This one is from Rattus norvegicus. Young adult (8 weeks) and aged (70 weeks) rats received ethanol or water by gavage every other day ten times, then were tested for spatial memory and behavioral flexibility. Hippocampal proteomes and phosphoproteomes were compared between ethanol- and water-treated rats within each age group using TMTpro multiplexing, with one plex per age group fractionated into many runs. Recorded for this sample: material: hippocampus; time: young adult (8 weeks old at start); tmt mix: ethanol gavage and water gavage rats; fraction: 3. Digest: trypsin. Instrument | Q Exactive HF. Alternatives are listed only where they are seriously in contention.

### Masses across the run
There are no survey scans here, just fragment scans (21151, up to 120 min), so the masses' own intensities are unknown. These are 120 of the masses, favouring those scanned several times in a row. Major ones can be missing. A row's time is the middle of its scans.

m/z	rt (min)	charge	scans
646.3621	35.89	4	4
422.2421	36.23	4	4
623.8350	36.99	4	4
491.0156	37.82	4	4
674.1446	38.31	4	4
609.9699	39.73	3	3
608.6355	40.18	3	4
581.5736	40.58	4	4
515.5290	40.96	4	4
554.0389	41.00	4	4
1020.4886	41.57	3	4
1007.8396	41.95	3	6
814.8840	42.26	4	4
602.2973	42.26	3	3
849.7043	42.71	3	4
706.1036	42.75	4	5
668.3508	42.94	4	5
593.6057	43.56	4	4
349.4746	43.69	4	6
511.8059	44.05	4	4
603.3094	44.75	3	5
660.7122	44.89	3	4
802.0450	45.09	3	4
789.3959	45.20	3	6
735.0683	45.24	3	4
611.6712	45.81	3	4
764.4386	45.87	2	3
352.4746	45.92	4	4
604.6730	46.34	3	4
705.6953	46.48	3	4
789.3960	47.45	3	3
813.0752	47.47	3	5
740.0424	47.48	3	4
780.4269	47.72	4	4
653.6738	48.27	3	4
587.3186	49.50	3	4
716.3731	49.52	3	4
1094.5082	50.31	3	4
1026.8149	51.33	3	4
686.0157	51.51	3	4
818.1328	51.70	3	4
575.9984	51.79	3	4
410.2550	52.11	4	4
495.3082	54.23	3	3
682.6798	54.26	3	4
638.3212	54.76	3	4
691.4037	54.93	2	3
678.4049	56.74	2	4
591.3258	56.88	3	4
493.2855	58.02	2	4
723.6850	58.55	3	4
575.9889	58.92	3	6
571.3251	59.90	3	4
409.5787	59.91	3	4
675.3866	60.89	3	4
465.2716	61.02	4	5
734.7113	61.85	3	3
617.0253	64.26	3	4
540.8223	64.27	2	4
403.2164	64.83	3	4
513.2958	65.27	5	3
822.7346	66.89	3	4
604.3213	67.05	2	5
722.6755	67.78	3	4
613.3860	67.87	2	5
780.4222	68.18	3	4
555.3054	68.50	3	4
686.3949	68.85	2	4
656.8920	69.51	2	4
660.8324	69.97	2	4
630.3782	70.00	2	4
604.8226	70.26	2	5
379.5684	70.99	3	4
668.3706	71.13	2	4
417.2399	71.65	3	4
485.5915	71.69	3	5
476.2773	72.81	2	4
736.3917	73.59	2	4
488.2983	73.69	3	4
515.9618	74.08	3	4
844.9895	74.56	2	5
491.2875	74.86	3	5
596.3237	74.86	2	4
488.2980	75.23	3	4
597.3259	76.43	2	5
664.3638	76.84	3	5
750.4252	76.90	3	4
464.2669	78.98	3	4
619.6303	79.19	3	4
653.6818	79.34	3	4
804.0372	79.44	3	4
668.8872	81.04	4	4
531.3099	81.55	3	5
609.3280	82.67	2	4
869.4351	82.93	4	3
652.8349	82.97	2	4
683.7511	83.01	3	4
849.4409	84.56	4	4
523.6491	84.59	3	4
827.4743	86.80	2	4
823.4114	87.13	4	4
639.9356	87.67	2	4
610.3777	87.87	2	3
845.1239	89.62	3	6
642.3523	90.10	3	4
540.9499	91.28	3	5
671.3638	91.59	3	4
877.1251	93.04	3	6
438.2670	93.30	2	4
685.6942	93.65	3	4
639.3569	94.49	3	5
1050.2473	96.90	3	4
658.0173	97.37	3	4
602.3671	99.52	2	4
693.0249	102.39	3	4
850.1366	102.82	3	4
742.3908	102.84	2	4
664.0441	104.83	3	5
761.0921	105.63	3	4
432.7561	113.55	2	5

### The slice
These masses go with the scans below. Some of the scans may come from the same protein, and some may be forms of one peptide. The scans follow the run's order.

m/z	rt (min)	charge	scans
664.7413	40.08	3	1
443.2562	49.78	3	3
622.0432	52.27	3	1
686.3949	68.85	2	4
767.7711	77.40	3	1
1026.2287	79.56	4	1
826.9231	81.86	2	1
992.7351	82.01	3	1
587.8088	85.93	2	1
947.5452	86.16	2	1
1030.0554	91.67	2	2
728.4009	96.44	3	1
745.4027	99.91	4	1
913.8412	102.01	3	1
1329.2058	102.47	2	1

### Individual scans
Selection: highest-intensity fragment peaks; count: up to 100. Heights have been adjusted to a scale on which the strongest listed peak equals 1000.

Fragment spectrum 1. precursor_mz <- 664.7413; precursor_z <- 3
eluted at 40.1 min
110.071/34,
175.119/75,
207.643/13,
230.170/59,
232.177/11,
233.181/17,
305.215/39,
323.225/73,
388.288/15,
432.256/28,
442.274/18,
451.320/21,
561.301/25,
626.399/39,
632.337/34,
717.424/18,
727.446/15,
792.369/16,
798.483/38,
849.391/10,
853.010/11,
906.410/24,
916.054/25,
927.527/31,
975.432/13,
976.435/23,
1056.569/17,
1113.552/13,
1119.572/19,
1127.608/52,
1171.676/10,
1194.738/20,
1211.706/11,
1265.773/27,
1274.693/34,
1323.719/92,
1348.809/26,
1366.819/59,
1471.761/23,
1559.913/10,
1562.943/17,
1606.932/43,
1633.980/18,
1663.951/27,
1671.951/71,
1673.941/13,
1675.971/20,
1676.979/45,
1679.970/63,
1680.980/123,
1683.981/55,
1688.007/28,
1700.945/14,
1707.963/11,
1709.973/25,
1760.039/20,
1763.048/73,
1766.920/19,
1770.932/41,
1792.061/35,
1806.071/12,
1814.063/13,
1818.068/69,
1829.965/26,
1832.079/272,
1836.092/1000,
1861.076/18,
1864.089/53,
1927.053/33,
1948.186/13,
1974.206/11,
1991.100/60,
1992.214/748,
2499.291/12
Suggested sequence: K[TMTpro]K[TMTpro]AEEATPVAALR
Match probability: 0.80
Not ruled out: [TMTpro]-KK[TMTpro]AEEATPVAALR, 0.10
From: Erythrocyte membrane protein band 4.1-like 3 (Epb41l3, A6KF70)
Ion assignments (top candidate):
* 175.119 = y1 +R
* 626.399 = y6
* 727.446 = y7 +T
* 798.483 = y8 +A
* 927.527 = y9 +E
* 1056.569 = y10 +E
* 1127.608 = y11 +A
* 1559.913 = y12 +K[TMTpro]
* 1194.738 = b5
* 1265.773 = b6 +A
* 1366.819 = b7 +T
* 1562.943 = b9 +PV
* 1633.980 = b10 +A
* 853.010 = b11²⁺ +A
* 1348.809 = b7-H2O
* 1992.214 = precursor
* 305.215 = whole tag

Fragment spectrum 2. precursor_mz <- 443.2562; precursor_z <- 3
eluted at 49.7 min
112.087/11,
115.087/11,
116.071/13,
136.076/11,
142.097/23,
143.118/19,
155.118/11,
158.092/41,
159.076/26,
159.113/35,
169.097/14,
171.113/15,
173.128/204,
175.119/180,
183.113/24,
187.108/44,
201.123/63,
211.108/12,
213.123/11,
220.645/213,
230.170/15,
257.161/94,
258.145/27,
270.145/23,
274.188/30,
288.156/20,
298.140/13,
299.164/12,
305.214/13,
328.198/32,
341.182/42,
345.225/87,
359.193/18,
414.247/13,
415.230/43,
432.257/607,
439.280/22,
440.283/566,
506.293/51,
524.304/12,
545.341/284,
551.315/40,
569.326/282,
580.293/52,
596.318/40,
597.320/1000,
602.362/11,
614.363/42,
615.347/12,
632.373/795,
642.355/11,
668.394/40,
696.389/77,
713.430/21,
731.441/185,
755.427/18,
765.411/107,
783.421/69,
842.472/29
Suggested sequence: [TMTpro]-YEVSISAVR
Match probability: 0.99
From: Tenascin-R (Tnr, F1LQ63)
Ion assignments:
* 175.119 = y1 +R
* 274.188 = y2 +V
* 345.225 = y3 +A
* 432.257 = y4 +S
* 545.341 = y5 +I
* 632.373 = y6 +S
* 731.441 = y7 +V
* 597.320 = b2 +[TMTpro]-YE
* 696.389 = b3 +V
* 783.421 = b4 +S
* 158.092 = y1-NH3
* 257.161 = y2-NH3
* 328.198 = y3-NH3
* 414.247 = y4-H2O
* 415.230 = y4-NH3
* 614.363 = y6-H2O
* 615.347 = y6-NH3
* 713.430 = y7-H2O
* 842.472 = y8-H2O
* 765.411 = b4-H2O
* 440.283 = a1
* 569.326 = a2
* 668.394 = a3
* 755.427 = a4
* 143.118 = int AV-CO
* 159.076 = int SA
* 159.113 = int VS-CO
* 169.097 = int VS-H2O
* 171.113 = int AV
* 173.128 = int SI-CO
* 183.113 = int SI-H2O
* 187.108 = int VS
* 201.123 = int SI
* 258.145 = int SAV
* 270.145 = int SIS-H2O
* 288.156 = int SIS
* 359.193 = int SISA
* 112.087 = R-NH3 immonium
* 136.076 = Y immonium
* 305.214 = whole tag

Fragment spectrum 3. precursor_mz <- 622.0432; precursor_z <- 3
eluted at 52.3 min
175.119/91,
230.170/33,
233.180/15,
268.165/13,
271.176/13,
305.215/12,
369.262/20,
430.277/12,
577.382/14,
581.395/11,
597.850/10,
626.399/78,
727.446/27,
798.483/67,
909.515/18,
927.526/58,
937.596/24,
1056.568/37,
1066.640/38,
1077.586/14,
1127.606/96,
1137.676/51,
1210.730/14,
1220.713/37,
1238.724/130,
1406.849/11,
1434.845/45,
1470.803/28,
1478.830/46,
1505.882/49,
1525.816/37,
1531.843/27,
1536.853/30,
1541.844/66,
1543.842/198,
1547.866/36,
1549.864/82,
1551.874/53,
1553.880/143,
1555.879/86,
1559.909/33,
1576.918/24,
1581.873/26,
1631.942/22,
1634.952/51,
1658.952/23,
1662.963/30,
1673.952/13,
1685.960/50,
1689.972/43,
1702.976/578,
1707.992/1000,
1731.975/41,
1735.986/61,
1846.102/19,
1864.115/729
Suggested sequence: [TMTpro]-K[TMTpro]AEEATPVAALR
Match probability: 0.99
From: Erythrocyte membrane protein band 4.1-like 3 (Epb41l3, A6KF70)
Ion assignments:
* 175.119 = y1 +R
* 430.277 = y4 +AAL
* 626.399 = y6 +PV
* 727.446 = y7 +T
* 798.483 = y8 +A
* 927.526 = y9 +E
* 1056.568 = y10 +E
* 1127.606 = y11 +A
* 369.262 = b1²⁺ +[TMTpro]-K[TMTpro]
* 937.596 = b3 +AE
* 1066.640 = b4 +E
* 1137.676 = b5 +A
* 1238.724 = b6 +T
* 1434.845 = b8 +PV
* 1505.882 = b9 +A
* 1576.918 = b10 +A
* 271.176 = y2-NH3
* 909.515 = y9-H2O
* 1220.713 = b6-H2O
* 1210.730 = a6
* 1406.849 = a8
* 1864.115 = precursor
* 268.165 = int PVA
* 305.215 = whole tag

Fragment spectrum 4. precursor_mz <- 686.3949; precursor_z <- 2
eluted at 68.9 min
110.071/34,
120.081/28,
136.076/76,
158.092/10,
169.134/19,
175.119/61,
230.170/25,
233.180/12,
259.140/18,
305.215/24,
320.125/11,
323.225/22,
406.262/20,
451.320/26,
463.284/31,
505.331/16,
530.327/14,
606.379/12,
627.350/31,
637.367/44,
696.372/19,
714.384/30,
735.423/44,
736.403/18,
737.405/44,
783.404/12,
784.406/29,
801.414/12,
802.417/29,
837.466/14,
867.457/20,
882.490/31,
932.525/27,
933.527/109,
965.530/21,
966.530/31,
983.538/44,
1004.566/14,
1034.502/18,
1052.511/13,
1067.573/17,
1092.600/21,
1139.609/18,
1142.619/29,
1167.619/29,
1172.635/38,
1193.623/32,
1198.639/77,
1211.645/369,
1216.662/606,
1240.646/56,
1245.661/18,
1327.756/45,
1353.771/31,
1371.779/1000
Suggested sequence: [TMTpro]-TVTEFTITR
Match probability: 0.90
From: Tenascin-R (Tnr, F1LQ63)
Ion assignments:
* 175.119 = y1 +R
* 637.367 = y5
* 867.457 = y7 +TE
* 966.530 = y8 +V
* 406.262 = b1 +[TMTpro]-T
* 505.331 = b2 +V
* 606.379 = b3 +T
* 735.423 = b4 +E
* 882.490 = b5 +F
* 983.538 = b6 +T
* 158.092 = y1-NH3
* 259.140 = y2-NH3
* 965.530 = b6-H2O
* 1371.779 = precursor
* 120.081 = F immonium
* 305.215 = whole tag

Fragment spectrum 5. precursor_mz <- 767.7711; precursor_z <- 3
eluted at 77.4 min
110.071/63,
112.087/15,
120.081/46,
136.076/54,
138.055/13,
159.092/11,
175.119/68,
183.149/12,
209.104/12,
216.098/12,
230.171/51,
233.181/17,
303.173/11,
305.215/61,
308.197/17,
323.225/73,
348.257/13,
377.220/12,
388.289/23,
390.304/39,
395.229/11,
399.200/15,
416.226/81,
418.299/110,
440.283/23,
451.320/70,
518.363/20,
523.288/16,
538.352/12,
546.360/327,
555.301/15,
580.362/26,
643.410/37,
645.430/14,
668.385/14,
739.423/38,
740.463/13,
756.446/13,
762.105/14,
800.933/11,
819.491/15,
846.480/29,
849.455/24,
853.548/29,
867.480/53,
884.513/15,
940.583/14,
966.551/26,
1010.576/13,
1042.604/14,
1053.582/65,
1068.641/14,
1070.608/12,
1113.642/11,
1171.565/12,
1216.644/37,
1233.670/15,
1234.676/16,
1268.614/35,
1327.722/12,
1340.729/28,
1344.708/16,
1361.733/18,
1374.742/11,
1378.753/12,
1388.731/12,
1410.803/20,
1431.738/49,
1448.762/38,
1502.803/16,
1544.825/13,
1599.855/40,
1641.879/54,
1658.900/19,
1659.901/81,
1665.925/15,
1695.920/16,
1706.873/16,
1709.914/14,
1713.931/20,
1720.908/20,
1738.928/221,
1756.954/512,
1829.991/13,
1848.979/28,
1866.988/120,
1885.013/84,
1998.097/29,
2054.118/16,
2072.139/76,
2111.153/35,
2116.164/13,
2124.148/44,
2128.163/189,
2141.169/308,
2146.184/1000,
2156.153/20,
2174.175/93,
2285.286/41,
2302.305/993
Suggested sequence: [TMTpro]-LQPPLSQYSVQALRPGSR
Match probability: 0.99
From: Tenascin-R (Tnr, F1LQ63)
Ion assignments:
* 175.119 = y1 +R
* 416.226 = y4 +PGS
* 756.446 = y7 +ALR
* 884.513 = y8 +Q
* 1070.608 = y10 +SV
* 1233.670 = y11 +Y
* 1361.733 = y12 +Q
* 1448.762 = y13 +S
* 1658.900 = y15 +PL
* 418.299 = b1 +[TMTpro]-L
* 546.360 = b2 +Q
* 643.410 = b3 +P
* 740.463 = b4 +P
* 853.548 = b5 +L
* 940.583 = b6 +S
* 1068.641 = b7 +Q
* 399.200 = y4-NH3
* 555.301 = y5-NH3
* 668.385 = y6-NH3
* 739.423 = y7-NH3
* 867.480 = y8-NH3
* 966.551 = y9-NH3
* 1053.582 = y10-NH3
* 1216.644 = y11-NH3
* 1344.708 = y12-NH3
* 1431.738 = y13-NH3
* 1544.825 = y14-NH3
* 1641.879 = y15-NH3
* 1738.928 = y16-NH3
* 1866.988 = y17-NH3
* 390.304 = a1
* 518.363 = a2
* 308.197 = int PPL
* 395.229 = int PPLS
* 523.288 = int PPLSQ
* 112.087 = R-NH3 immonium
* 136.076 = Y immonium
* 305.215 = whole tag
* 1234.676 = y11 13C

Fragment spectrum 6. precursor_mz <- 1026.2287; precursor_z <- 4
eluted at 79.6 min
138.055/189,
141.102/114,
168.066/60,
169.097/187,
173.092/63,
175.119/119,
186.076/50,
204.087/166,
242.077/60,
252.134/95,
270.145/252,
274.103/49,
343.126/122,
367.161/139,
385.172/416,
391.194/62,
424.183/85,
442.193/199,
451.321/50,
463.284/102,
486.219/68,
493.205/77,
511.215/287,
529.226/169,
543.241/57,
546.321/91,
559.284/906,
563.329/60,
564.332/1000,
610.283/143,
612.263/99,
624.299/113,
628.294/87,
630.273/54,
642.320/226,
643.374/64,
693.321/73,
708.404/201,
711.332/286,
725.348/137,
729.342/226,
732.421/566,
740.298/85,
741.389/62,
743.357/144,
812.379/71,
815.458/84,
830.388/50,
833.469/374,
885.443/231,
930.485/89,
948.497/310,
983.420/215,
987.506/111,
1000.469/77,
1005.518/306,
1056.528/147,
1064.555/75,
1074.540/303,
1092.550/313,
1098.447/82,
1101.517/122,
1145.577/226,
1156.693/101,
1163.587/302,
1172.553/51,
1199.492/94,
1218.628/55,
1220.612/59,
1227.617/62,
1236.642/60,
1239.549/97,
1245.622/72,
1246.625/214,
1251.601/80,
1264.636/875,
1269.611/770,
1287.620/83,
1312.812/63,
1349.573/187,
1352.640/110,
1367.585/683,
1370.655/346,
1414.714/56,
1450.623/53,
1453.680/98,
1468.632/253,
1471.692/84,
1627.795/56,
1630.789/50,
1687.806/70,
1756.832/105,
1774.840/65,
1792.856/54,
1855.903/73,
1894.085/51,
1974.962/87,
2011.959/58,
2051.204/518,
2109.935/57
Suggested sequence: [TMTpro]-SATPATDGSATPATDGSVTPATDGSITPATDGSVT[Phospho]PATDR
Match probability: 0.99
From: CaM kinase-like vesicle-associated protein (Camkv, Q63092)
Ion assignments:
* 175.119 = y1 +R
* 391.194 = y3 +TD
* 559.284 = y5 +PA
* 740.298 = y6 +T[Phospho]
* 983.420 = y9 +GSV
* 1098.447 = y10 +D
* 1199.492 = y11 +T
* 1367.585 = y13 +PA
* 1468.632 = y14 +T
* 2109.935 = y21
* 463.284 = b2 +[TMTpro]-SA
* 564.332 = b3 +T
* 732.421 = b5 +PA
* 833.469 = b6 +T
* 948.497 = b7 +D
* 1005.518 = b8 +G
* 1092.550 = b9 +S
* 1163.587 = b10 +A
* 1264.636 = b11 +T
* 1792.856 = b17
* 642.320 = y6-H3PO4
* 741.389 = y7-H3PO4
* 885.443 = y9-H3PO4
* 1000.469 = y10-H3PO4
* 1101.517 = y11-H3PO4
* 1172.553 = y12-H3PO4
* 1269.611 = y13-H3PO4
* 1349.573 = y13-H2O
* 1370.655 = y14-H3PO4
* 1450.623 = y14-H2O
* 1627.795 = y17-H3PO4
* 2011.959 = y21-H3PO4
* 546.321 = b3-H2O
* 643.374 = b4-H2O
* 815.458 = b6-H2O
* 930.485 = b7-H2O
* 987.506 = b8-H2O
* 1074.540 = b9-H2O
* 1145.577 = b10-H2O
* 1246.625 = b11-H2O
* 1414.714 = b13-H2O
* 1630.789 = b15-H2O
* 1687.806 = b16-H2O
* 1774.840 = b17-H2O
* 1974.962 = b19-H2O
* 1064.555 = a9
* 1236.642 = a11
* 141.102 = int PA-CO
* 169.097 = int PA
* 173.092 = int AT
* 252.134 = int ATP-H2O
* 270.145 = int ATP
* 274.103 = int TDG
* 385.172 = int PATD
* 442.193 = int PATDG
* 529.226 = int PATDGS

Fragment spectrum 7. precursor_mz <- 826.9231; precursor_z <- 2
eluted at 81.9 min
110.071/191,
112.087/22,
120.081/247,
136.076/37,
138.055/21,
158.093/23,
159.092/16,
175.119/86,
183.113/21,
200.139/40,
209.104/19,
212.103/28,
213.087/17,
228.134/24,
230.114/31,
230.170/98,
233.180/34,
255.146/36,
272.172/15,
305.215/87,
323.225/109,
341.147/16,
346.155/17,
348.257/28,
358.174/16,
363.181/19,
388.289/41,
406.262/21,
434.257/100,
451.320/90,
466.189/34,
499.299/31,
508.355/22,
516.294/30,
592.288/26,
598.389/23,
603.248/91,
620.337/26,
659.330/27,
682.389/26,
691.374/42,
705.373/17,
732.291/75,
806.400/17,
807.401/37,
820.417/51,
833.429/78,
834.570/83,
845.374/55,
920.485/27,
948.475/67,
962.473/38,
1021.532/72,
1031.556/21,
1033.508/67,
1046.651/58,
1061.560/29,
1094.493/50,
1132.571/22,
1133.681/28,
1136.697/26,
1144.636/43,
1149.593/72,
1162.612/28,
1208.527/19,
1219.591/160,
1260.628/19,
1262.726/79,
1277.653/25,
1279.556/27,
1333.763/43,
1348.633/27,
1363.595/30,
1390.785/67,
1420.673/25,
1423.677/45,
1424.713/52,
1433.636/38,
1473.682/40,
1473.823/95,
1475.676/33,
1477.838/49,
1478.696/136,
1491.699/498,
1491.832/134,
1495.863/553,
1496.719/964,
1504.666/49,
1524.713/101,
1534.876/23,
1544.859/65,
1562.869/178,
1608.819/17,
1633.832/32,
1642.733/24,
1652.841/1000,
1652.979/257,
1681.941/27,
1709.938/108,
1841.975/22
Suggested sequence: [TMTpro]-EWAEQLTQMGR
Match probability: 0.90
From: SURP and G-patch domain-containing protein 1 (Sugp1, Q68FU8)
Ion assignments:
* 175.119 = y1 +R
* 363.181 = y3 +MG
* 592.288 = y5 +TQ
* 705.373 = y6 +L
* 833.429 = y7 +Q
* 962.473 = y8 +E
* 1033.508 = y9 +A
* 1219.591 = y10 +W
* 434.257 = b1 +[TMTpro]-E
* 620.337 = b2 +W
* 691.374 = b3 +A
* 820.417 = b4 +E
* 948.475 = b5 +Q
* 1061.560 = b6 +L
* 1162.612 = b7 +T
* 158.093 = y1-NH3
* 346.155 = y3-NH3
* 406.262 = a1
* 920.485 = a5
* 1652.841 = precursor
* 112.087 = R-NH3 immonium
* 159.092 = W immonium
* 305.215 = whole tag

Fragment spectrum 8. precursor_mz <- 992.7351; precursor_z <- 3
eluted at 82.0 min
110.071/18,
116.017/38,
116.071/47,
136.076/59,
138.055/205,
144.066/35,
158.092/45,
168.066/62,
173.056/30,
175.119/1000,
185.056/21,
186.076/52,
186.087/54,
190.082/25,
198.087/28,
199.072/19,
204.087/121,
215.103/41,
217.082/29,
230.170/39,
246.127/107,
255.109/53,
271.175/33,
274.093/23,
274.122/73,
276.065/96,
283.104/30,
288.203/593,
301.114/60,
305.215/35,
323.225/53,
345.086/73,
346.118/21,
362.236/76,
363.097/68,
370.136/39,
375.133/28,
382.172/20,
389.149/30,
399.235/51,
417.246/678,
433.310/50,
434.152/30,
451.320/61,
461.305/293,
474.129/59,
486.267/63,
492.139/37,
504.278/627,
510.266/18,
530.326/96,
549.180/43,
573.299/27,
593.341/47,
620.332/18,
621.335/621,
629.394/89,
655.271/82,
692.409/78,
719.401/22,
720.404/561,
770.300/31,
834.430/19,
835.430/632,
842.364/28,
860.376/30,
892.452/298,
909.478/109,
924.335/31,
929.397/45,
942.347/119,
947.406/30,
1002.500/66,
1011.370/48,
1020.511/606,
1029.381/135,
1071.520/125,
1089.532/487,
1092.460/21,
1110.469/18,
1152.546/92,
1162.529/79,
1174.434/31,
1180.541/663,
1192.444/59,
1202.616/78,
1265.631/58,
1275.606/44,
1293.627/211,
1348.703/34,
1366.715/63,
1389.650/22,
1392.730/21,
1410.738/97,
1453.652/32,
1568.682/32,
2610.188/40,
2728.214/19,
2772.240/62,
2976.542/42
Suggested sequence: [TMTpro]-GVC[Carbamidomethyl]VDGQC[Carbamidomethyl]IC[Carbamidomethyl]DSEYSGDDC[Trioxidation]SELR
Match probability: 0.90
From: Tenascin-R (Tnr, F1LQ63)
Ion assignments:
* 175.119 = y1 +R
* 288.203 = y2 +L
* 417.246 = y3 +E
* 504.278 = y4 +S
* 655.271 = y5 +C[Trioxidation]
* 770.300 = y6 +D
* 942.347 = y8 +GD
* 1029.381 = y9 +S
* 1192.444 = y10 +Y
* 362.236 = b1 +[TMTpro]-G
* 461.305 = b2 +V
* 621.335 = b3 +C[Carbamidomethyl]
* 720.404 = b4 +V
* 835.430 = b5 +D
* 892.452 = b6 +G
* 1020.511 = b7 +Q
* 1180.541 = b8 +C[Carbamidomethyl]
* 1293.627 = b9 +I
* 1453.652 = b10 +C[Carbamidomethyl]
* 1568.682 = b11 +D
* 158.092 = y1-NH3
* 271.175 = y2-NH3
* 399.235 = y3-H2O
* 486.267 = y4-H2O
* 924.335 = y8-H2O
* 1011.370 = y9-H2O
* 1174.434 = y10-H2O
* 1002.500 = b7-H2O
* 1162.529 = b8-H2O
* 1275.606 = b9-H2O
* 433.310 = a2
* 593.341 = a3
* 692.409 = a4
* 1152.546 = a8
* 1265.631 = a9
* 173.056 = int DG
* 186.087 = int GQ
* 199.072 = int SE-H2O
* 215.103 = int VD
* 217.082 = int SE
* 246.127 = int C[Carbamidomethyl]I-CO
* 274.122 = int C[Carbamidomethyl]I
* 276.065 = int C[Carbamidomethyl]D
* 301.114 = int DGQ
* 345.086 = int C[Carbamidomethyl]DS-H2O
* 346.118 = int GQC[Carbamidomethyl]
* 363.097 = int C[Carbamidomethyl]DS
* 375.133 = int C[Carbamidomethyl]VD
* 389.149 = int IC[Carbamidomethyl]D
* 434.152 = int C[Carbamidomethyl]IC[Carbamidomethyl]
* 492.139 = int C[Carbamidomethyl]DSE
* 549.180 = int C[Carbamidomethyl]IC[Carbamidomethyl]D
* 136.076 = Y immonium
* 305.215 = whole tag

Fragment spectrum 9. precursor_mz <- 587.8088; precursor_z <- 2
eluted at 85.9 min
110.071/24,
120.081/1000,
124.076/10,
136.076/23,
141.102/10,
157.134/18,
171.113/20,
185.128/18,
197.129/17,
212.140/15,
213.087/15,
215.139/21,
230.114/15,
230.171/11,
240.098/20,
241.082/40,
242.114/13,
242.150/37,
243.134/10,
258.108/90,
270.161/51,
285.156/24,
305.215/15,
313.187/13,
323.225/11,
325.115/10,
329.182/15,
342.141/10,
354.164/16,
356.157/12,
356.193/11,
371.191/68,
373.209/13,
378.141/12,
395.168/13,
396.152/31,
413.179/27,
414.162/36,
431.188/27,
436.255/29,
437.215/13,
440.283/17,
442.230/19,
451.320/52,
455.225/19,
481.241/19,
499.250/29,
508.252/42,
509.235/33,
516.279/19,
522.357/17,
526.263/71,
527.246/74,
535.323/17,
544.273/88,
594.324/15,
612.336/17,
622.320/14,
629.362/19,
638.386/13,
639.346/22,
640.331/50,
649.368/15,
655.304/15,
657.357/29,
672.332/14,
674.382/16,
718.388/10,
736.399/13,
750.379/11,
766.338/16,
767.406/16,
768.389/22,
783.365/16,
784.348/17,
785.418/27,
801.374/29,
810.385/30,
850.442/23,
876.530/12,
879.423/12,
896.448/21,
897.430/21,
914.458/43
Suggested sequence: unidentified

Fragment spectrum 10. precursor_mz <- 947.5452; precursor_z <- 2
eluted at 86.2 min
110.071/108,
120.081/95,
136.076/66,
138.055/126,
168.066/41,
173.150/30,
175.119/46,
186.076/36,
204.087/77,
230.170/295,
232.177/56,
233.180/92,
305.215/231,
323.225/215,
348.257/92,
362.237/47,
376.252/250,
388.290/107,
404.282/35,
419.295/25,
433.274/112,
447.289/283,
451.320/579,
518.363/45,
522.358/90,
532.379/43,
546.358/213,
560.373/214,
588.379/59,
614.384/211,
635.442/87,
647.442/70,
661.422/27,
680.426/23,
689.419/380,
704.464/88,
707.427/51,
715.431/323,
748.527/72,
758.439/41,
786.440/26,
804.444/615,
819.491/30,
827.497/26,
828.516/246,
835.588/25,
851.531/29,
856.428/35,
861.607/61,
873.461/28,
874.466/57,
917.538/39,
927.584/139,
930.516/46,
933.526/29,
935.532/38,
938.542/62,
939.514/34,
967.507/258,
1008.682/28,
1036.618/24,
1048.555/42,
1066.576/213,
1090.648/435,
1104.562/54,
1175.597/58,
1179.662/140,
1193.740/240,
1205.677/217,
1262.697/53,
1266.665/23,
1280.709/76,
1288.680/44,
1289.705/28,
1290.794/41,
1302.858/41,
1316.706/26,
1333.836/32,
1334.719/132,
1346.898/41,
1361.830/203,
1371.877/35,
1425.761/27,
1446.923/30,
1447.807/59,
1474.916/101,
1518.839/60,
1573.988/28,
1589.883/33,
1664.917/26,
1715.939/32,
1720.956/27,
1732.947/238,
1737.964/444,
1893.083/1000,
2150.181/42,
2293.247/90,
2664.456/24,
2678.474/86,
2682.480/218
Suggested sequence: [TMTpro]-AAIEN[Deamidated]YVLTYK[TMTpro]
Match probability: 0.99
From: Tenascin-R (Tnr, F1LQ63)
Ion assignments:
* 451.320 = y1 +K[TMTpro]
* 614.384 = y2 +Y
* 715.431 = y3 +T
* 828.516 = y4 +L
* 927.584 = y5 +V
* 1090.648 = y6 +Y
* 1205.677 = y7 +N[Deamidated]
* 1334.719 = y8 +E
* 1447.807 = y9 +I
* 1518.839 = y10 +A
* 376.252 = b1 +[TMTpro]-A
* 447.289 = b2 +A
* 560.373 = b3 +I
* 689.419 = b4 +E
* 804.444 = b5 +N[Deamidated]
* 967.507 = b6 +Y
* 1066.576 = b7 +V
* 1179.662 = b8 +L
* 1280.709 = b9 +T
* 1316.706 = y8-H2O
* 786.440 = b5-H2O
* 1048.555 = b7-H2O
* 1262.697 = b9-H2O
* 1425.761 = b10-H2O
* 348.257 = a1
* 419.295 = a2
* 532.379 = a3
* 661.422 = a4
* 939.514 = a6
* 938.542 = precursor-H2O²⁺
* 136.076 = Y immonium
* 305.215 = whole tag

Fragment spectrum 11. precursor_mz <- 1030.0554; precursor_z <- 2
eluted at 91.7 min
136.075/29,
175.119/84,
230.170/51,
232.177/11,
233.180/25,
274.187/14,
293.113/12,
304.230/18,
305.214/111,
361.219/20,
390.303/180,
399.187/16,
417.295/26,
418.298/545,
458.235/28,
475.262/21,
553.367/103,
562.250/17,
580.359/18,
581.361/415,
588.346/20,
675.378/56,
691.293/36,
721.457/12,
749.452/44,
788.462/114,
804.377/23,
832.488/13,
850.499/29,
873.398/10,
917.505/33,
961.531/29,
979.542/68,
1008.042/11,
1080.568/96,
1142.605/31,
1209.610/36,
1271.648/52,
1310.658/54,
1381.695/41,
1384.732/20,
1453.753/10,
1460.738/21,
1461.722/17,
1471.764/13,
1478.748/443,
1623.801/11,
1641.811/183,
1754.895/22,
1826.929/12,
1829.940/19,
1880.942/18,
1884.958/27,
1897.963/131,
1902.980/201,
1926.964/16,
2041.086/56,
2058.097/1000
Suggested sequence: [TMTpro]-LYPATEYEISLNSVR
Match probability: 0.99
From: Tenascin-R (Tnr, F1LQ63)
Ion assignments:
* 175.119 = y1 +R
* 274.187 = y2 +V
* 361.219 = y3 +S
* 475.262 = y4 +N
* 588.346 = y5 +L
* 675.378 = y6 +S
* 788.462 = y7 +I
* 917.505 = y8 +E
* 1080.568 = y9 +Y
* 1209.610 = y10 +E
* 1310.658 = y11 +T
* 1381.695 = y12 +A
* 1478.748 = y13 +P
* 1641.811 = y14 +Y
* 418.298 = b1 +[TMTpro]-L
* 581.361 = b2 +Y
* 749.452 = b4 +PA
* 850.499 = b5 +T
* 979.542 = b6 +E
* 1142.605 = b7 +Y
* 1271.648 = b8 +E
* 1384.732 = b9 +I
* 1471.764 = b10 +S
* 458.235 = y4-NH3
* 1460.738 = y13-H2O
* 1461.722 = y13-NH3
* 1623.801 = y14-H2O
* 832.488 = b5-H2O
* 961.531 = b6-H2O
* 1453.753 = b10-H2O
* 390.303 = a1
* 553.367 = a2
* 721.457 = a4
* 293.113 = int EY
* 399.187 = int PATE
* 562.250 = int PATEY
* 691.293 = int PATEYE
* 136.075 = Y immonium
* 305.214 = whole tag

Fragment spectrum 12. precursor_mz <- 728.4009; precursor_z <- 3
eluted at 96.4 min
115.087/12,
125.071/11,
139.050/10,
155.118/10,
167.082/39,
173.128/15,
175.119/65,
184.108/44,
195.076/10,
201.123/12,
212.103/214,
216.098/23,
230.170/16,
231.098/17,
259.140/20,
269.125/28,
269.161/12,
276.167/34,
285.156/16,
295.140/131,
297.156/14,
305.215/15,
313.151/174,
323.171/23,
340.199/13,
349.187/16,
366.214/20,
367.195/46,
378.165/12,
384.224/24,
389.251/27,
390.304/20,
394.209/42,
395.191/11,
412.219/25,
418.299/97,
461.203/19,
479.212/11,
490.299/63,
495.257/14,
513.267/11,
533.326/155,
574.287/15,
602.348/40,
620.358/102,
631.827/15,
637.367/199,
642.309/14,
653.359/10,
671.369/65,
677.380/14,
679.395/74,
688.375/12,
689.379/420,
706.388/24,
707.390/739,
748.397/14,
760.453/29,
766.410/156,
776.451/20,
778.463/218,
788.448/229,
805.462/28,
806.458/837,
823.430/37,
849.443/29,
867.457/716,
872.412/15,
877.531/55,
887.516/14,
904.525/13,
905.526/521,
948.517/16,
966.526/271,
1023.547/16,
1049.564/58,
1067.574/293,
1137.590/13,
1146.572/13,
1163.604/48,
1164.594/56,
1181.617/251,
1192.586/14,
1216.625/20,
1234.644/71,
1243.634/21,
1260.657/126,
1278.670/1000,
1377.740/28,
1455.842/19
Against scan 4, the neutral mass is about 811.41 Da heavier. Shared peaks include that scan's y1, y5, y7 and y8.
Suggested sequence: [TMTpro]-LDSSVVPNTVTEFTITR
Match probability: 0.99
From: Tenascin-R (Tnr, F1LQ63)
Ion assignments:
* 175.119 = y1 +R
* 276.167 = y2 +T
* 389.251 = y3 +I
* 490.299 = y4 +T
* 637.367 = y5 +F
* 766.410 = y6 +E
* 867.457 = y7 +T
* 966.526 = y8 +V
* 1067.574 = y9 +T
* 1181.617 = y10 +N
* 1278.670 = y11 +P
* 1377.740 = y12 +V
* 689.379 = y12²⁺
* 418.299 = b1 +[TMTpro]-L
* 533.326 = b2 +D
* 620.358 = b3 +S
* 707.390 = b4 +S
* 806.458 = b5 +V
* 905.526 = b6 +V
* 259.140 = y2-NH3
* 748.397 = y6-H2O
* 849.443 = y7-H2O
* 948.517 = y8-H2O
* 1049.564 = y9-H2O
* 1163.604 = y10-H2O
* 1164.594 = y10-NH3
* 1260.657 = y11-H2O
* 602.348 = b3-H2O
* 788.448 = b5-H2O
* 887.516 = b6-H2O
* 390.304 = a1
* 679.395 = a4
* 778.463 = a5
* 877.531 = a6
* 173.128 = int TV-CO
* 184.108 = int PN-CO
* 201.123 = int TV
* 212.103 = int PN
* 216.098 = int NT
* 231.098 = int TE
* 295.140 = int PNT-H2O
* 313.151 = int PNT
* 378.165 = int TEF
* 412.219 = int VPNT
* 479.212 = int TEFT
* 513.267 = int PNTVT
* 642.309 = int PNTVTE
* 305.215 = whole tag

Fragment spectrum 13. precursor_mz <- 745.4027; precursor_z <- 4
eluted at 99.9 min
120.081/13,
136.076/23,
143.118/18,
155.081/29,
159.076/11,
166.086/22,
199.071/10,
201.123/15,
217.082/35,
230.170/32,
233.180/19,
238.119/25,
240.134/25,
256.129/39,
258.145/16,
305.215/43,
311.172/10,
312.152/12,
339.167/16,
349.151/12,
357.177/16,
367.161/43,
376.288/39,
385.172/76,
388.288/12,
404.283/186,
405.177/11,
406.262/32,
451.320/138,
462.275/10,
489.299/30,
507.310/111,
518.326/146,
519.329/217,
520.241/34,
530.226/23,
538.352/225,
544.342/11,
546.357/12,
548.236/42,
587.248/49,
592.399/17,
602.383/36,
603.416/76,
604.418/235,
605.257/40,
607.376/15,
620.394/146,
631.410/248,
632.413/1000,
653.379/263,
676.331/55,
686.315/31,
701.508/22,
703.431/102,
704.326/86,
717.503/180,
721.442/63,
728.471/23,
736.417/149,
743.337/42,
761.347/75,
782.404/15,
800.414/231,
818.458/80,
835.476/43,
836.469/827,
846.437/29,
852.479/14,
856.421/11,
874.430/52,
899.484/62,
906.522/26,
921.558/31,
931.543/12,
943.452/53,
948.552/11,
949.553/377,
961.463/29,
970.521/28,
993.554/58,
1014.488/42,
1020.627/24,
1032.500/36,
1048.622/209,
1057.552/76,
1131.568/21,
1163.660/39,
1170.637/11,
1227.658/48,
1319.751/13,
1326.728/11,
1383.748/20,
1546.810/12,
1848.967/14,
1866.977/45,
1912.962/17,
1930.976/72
Suggested sequence: [TMTpro]-TTLTDLVPGTEYGVGISAVM[Oxidation]N[Deamidated]SK[TMTpro]
Match probability: 0.99
From: Tenascin-R (Tnr, F1LQ63)
Ion assignments:
* 451.320 = y1 +K[TMTpro]
* 538.352 = y2 +S
* 653.379 = y3 +N[Deamidated]
* 800.414 = y4 +M[Oxidation]
* 899.484 = y5 +V
* 970.521 = y6 +A
* 1057.552 = y7 +S
* 1170.637 = y8 +I
* 1227.658 = y9 +G
* 1326.728 = y10 +V
* 1383.748 = y11 +G
* 1546.810 = y12 +Y
* 1930.976 = y16
* 406.262 = b1 +[TMTpro]-T
* 507.310 = b2 +T
* 620.394 = b3 +L
* 721.442 = b4 +T
* 836.469 = b5 +D
* 949.553 = b6 +L
* 1048.622 = b7 +V
* 736.417 = y4-CH4SO
* 782.404 = y4-H2O
* 906.522 = y6-CH4SO
* 993.554 = y7-CH4SO
* 1163.660 = y9-CH4SO
* 1319.751 = y11-CH4SO
* 1866.977 = y16-CH4SO
* 1912.962 = y16-H2O
* 489.299 = b2-H2O
* 602.383 = b3-H2O
* 703.431 = b4-H2O
* 818.458 = b5-H2O
* 931.543 = b6-H2O
* 592.399 = a3
* 921.558 = a6
* 1020.627 = a7
* 155.081 = int PG
* 159.076 = int GT
* 199.071 = int TD-H2O
* 201.123 = int IS
* 217.082 = int TD
* 238.119 = int PGT-H2O
* 240.134 = int GIS-H2O
* 256.129 = int PGT
* 258.145 = int GIS
* 385.172 = int PGTE
* 548.236 = int PGTEY
* 605.257 = int PGTEYG
* 136.076 = Y immonium
* 305.215 = whole tag

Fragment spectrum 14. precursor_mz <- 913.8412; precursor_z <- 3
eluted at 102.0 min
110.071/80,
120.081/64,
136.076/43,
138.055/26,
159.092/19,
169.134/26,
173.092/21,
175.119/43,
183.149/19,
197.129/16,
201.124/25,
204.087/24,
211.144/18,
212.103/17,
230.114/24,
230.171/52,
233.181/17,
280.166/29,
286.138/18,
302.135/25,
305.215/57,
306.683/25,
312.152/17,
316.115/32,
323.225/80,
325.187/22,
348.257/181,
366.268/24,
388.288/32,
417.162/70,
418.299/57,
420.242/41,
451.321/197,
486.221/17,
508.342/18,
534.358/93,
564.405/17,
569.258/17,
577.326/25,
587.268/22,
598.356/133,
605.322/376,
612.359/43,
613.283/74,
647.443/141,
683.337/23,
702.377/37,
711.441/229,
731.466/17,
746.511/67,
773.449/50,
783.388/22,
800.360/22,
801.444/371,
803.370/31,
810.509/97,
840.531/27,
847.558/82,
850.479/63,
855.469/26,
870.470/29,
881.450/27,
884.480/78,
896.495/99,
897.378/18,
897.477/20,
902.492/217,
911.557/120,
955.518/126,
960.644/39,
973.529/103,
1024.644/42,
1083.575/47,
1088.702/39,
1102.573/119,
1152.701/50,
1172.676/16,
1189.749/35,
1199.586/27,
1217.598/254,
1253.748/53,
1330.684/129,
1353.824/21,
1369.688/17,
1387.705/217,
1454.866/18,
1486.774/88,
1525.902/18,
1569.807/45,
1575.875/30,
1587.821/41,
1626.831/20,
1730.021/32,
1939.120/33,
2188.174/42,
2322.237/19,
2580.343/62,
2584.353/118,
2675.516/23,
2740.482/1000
Suggested sequence: [TMTpro]-DGQPVTAEDLGVTGALTVLM[Oxidation]K[TMTpro]
Match probability: 0.99
From: Monofunctional C1-tetrahydrofolate synthase, mitochondrial (Mthfd1l, B2GUZ3)
Ion assignments:
* 451.321 = y1 +K[TMTpro]
* 598.356 = y2 +M[Oxidation]
* 711.441 = y3 +L
* 810.509 = y4 +V
* 911.557 = y5 +T
* 1024.644 = y6 +L
* 1152.701 = y8 +GA
* 1253.748 = y9 +T
* 420.242 = b1 +[TMTpro]-D
* 605.322 = b3 +GQ
* 702.377 = b4 +P
* 801.444 = b5 +V
* 902.492 = b6 +T
* 973.529 = b7 +A
* 1102.573 = b8 +E
* 1217.598 = b9 +D
* 1330.684 = b10 +L
* 1387.705 = b11 +G
* 1486.774 = b12 +V
* 1587.821 = b13 +T
* 534.358 = y2-CH4SO
* 647.443 = y3-CH4SO
* 746.511 = y4-CH4SO
* 847.558 = y5-CH4SO
* 960.644 = y6-CH4SO
* 1088.702 = y8-CH4SO
* 1189.749 = y9-CH4SO
* 884.480 = b6-H2O
* 955.518 = b7-H2O
* 1199.586 = b9-H2O
* 1369.688 = b11-H2O
* 1569.807 = b13-H2O
* 1626.831 = b14-H2O
* 577.326 = a3
* 773.449 = a5
* 169.134 = int PV-CO
* 173.092 = int TA
* 197.129 = int PV
* 201.124 = int VT
* 212.103 = int TGA-H2O
* 230.114 = int TGA
* 286.138 = int DLG
* 302.135 = int TAE
* 316.115 = int AED
* 325.187 = int QPV
* 417.162 = int TAED
* 613.283 = int PVTAED
* 305.215 = whole tag

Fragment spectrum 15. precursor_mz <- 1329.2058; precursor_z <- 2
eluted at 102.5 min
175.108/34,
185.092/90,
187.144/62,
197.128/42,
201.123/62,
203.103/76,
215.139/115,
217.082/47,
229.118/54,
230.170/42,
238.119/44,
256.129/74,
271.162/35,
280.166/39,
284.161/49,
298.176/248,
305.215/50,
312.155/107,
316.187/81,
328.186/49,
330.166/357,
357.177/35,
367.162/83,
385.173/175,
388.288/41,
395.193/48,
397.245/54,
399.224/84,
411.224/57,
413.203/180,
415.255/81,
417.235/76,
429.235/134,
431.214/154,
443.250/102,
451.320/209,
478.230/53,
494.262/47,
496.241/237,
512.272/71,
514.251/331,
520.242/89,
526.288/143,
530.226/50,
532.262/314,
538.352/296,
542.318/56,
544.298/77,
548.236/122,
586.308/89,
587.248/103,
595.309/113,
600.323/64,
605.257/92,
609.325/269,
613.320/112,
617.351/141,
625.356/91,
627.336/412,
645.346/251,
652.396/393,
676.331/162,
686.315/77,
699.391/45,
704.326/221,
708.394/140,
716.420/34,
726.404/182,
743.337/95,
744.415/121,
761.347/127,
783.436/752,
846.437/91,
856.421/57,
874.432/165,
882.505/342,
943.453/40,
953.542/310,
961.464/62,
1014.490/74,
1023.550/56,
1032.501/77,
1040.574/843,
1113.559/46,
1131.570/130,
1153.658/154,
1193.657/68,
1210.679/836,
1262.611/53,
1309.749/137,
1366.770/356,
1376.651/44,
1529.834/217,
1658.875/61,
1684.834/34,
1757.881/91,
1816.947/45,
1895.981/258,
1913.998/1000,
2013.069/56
Suggested sequence: TTLTDLVPGTEYGVGISAVMNSK[TMTpro]
Match probability: 0.99
From: Tenascin-R (Tnr, F1LQ63)
Ion assignments:
* 451.320 = y1 +K[TMTpro]
* 538.352 = y2 +S
* 652.396 = y3 +N
* 783.436 = y4 +M
* 882.505 = y5 +V
* 953.542 = y6 +A
* 1040.574 = y7 +S
* 1153.658 = y8 +I
* 1210.679 = y9 +G
* 1309.749 = y10 +V
* 1366.770 = y11 +G
* 1529.834 = y12 +Y
* 1658.875 = y13 +E
* 1816.947 = y15 +GT
* 1913.998 = y16 +P
* 2013.069 = y17 +V
* 203.103 = b2 +TT
* 316.187 = b3 +L
* 417.235 = b4 +T
* 532.262 = b5 +D
* 645.346 = b6 +L
* 744.415 = b7 +V
* 1023.550 = y7-NH3
* 1193.657 = y9-NH3
* 1895.981 = y16-H2O
* 185.092 = b2-H2O
* 298.176 = b3-H2O
* 399.224 = b4-H2O
* 514.251 = b5-H2O
* 627.336 = b6-H2O
* 726.404 = b7-H2O
* 175.108 = a2
* 617.351 = a6
* 716.420 = a7
* 187.144 = int TL-CO
* 197.128 = int VP
* 201.123 = int IS
* 215.139 = int TL
* 217.082 = int TD
* 229.118 = int DL
* 238.119 = int PGT-H2O
* 256.129 = int PGT
* 312.155 = int LTD-H2O
* 328.186 = int DLV
* 330.166 = int LTD
* 385.173 = int PGTE
* 429.235 = int TDLV
* 431.214 = int TLTD
* 443.250 = int LTDL
* 548.236 = int PGTEY
* 605.257 = int PGTEYG
* 305.215 = whole tag

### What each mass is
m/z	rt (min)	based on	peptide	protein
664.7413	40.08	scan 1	K[TMTpro]K[TMTpro]AEEATPVAALR (site uncertain)	Epb41l3
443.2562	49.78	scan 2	[TMTpro]-YEVSISAVR	Tnr
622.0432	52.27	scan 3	[TMTpro]-K[TMTpro]AEEATPVAALR	Epb41l3
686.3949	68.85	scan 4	[TMTpro]-TVTEFTITR	Tnr
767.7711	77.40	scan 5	[TMTpro]-LQPPLSQYSVQALRPGSR	Tnr
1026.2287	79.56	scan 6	[TMTpro]-SATPATDGSATPATDGSVTPATDGSITPATDGSVT[Phospho]PATDR	Camkv
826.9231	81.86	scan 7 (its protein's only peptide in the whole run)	[TMTpro]-EWAEQLTQMGR	Sugp1 (rests on one peptide)
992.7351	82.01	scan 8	[TMTpro]-GVC[Carbamidomethyl]VDGQC[Carbamidomethyl]IC[Carbamidomethyl]DSEYSGDDC[Trioxidation]SELR	Tnr
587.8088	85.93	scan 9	no label	-
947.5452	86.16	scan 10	[TMTpro]-AAIEN[Deamidated]YVLTYK[TMTpro]	Tnr
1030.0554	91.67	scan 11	[TMTpro]-LYPATEYEISLNSVR	Tnr
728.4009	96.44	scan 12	[TMTpro]-LDSSVVPNTVTEFTITR	Tnr
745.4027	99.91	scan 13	[TMTpro]-TTLTDLVPGTEYGVGISAVM[Oxidation]N[Deamidated]SK[TMTpro]	Tnr
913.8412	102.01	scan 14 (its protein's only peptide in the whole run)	[TMTpro]-DGQPVTAEDLGVTGALTVLM[Oxidation]K[TMTpro]	Mthfd1l (rests on one peptide)
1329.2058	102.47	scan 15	TTLTDLVPGTEYGVGISAVMNSK[TMTpro]	Tnr

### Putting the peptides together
- Scans 1 and 3: 2 peptides of Erythrocyte membrane protein band 4.1-like 3 (Epb41l3, A6KF70). These scans cover residues 507-519 of its 1105 residues.
- Scans 2, 4, 5, 8, 10, 11, 12, 13 and 15: 8 peptides of Tenascin-R (Tnr, F1LQ63). These scans cover residues 212-234, 552-578, 651-673, 906-937 and 1066-1076 of its 1358 residues.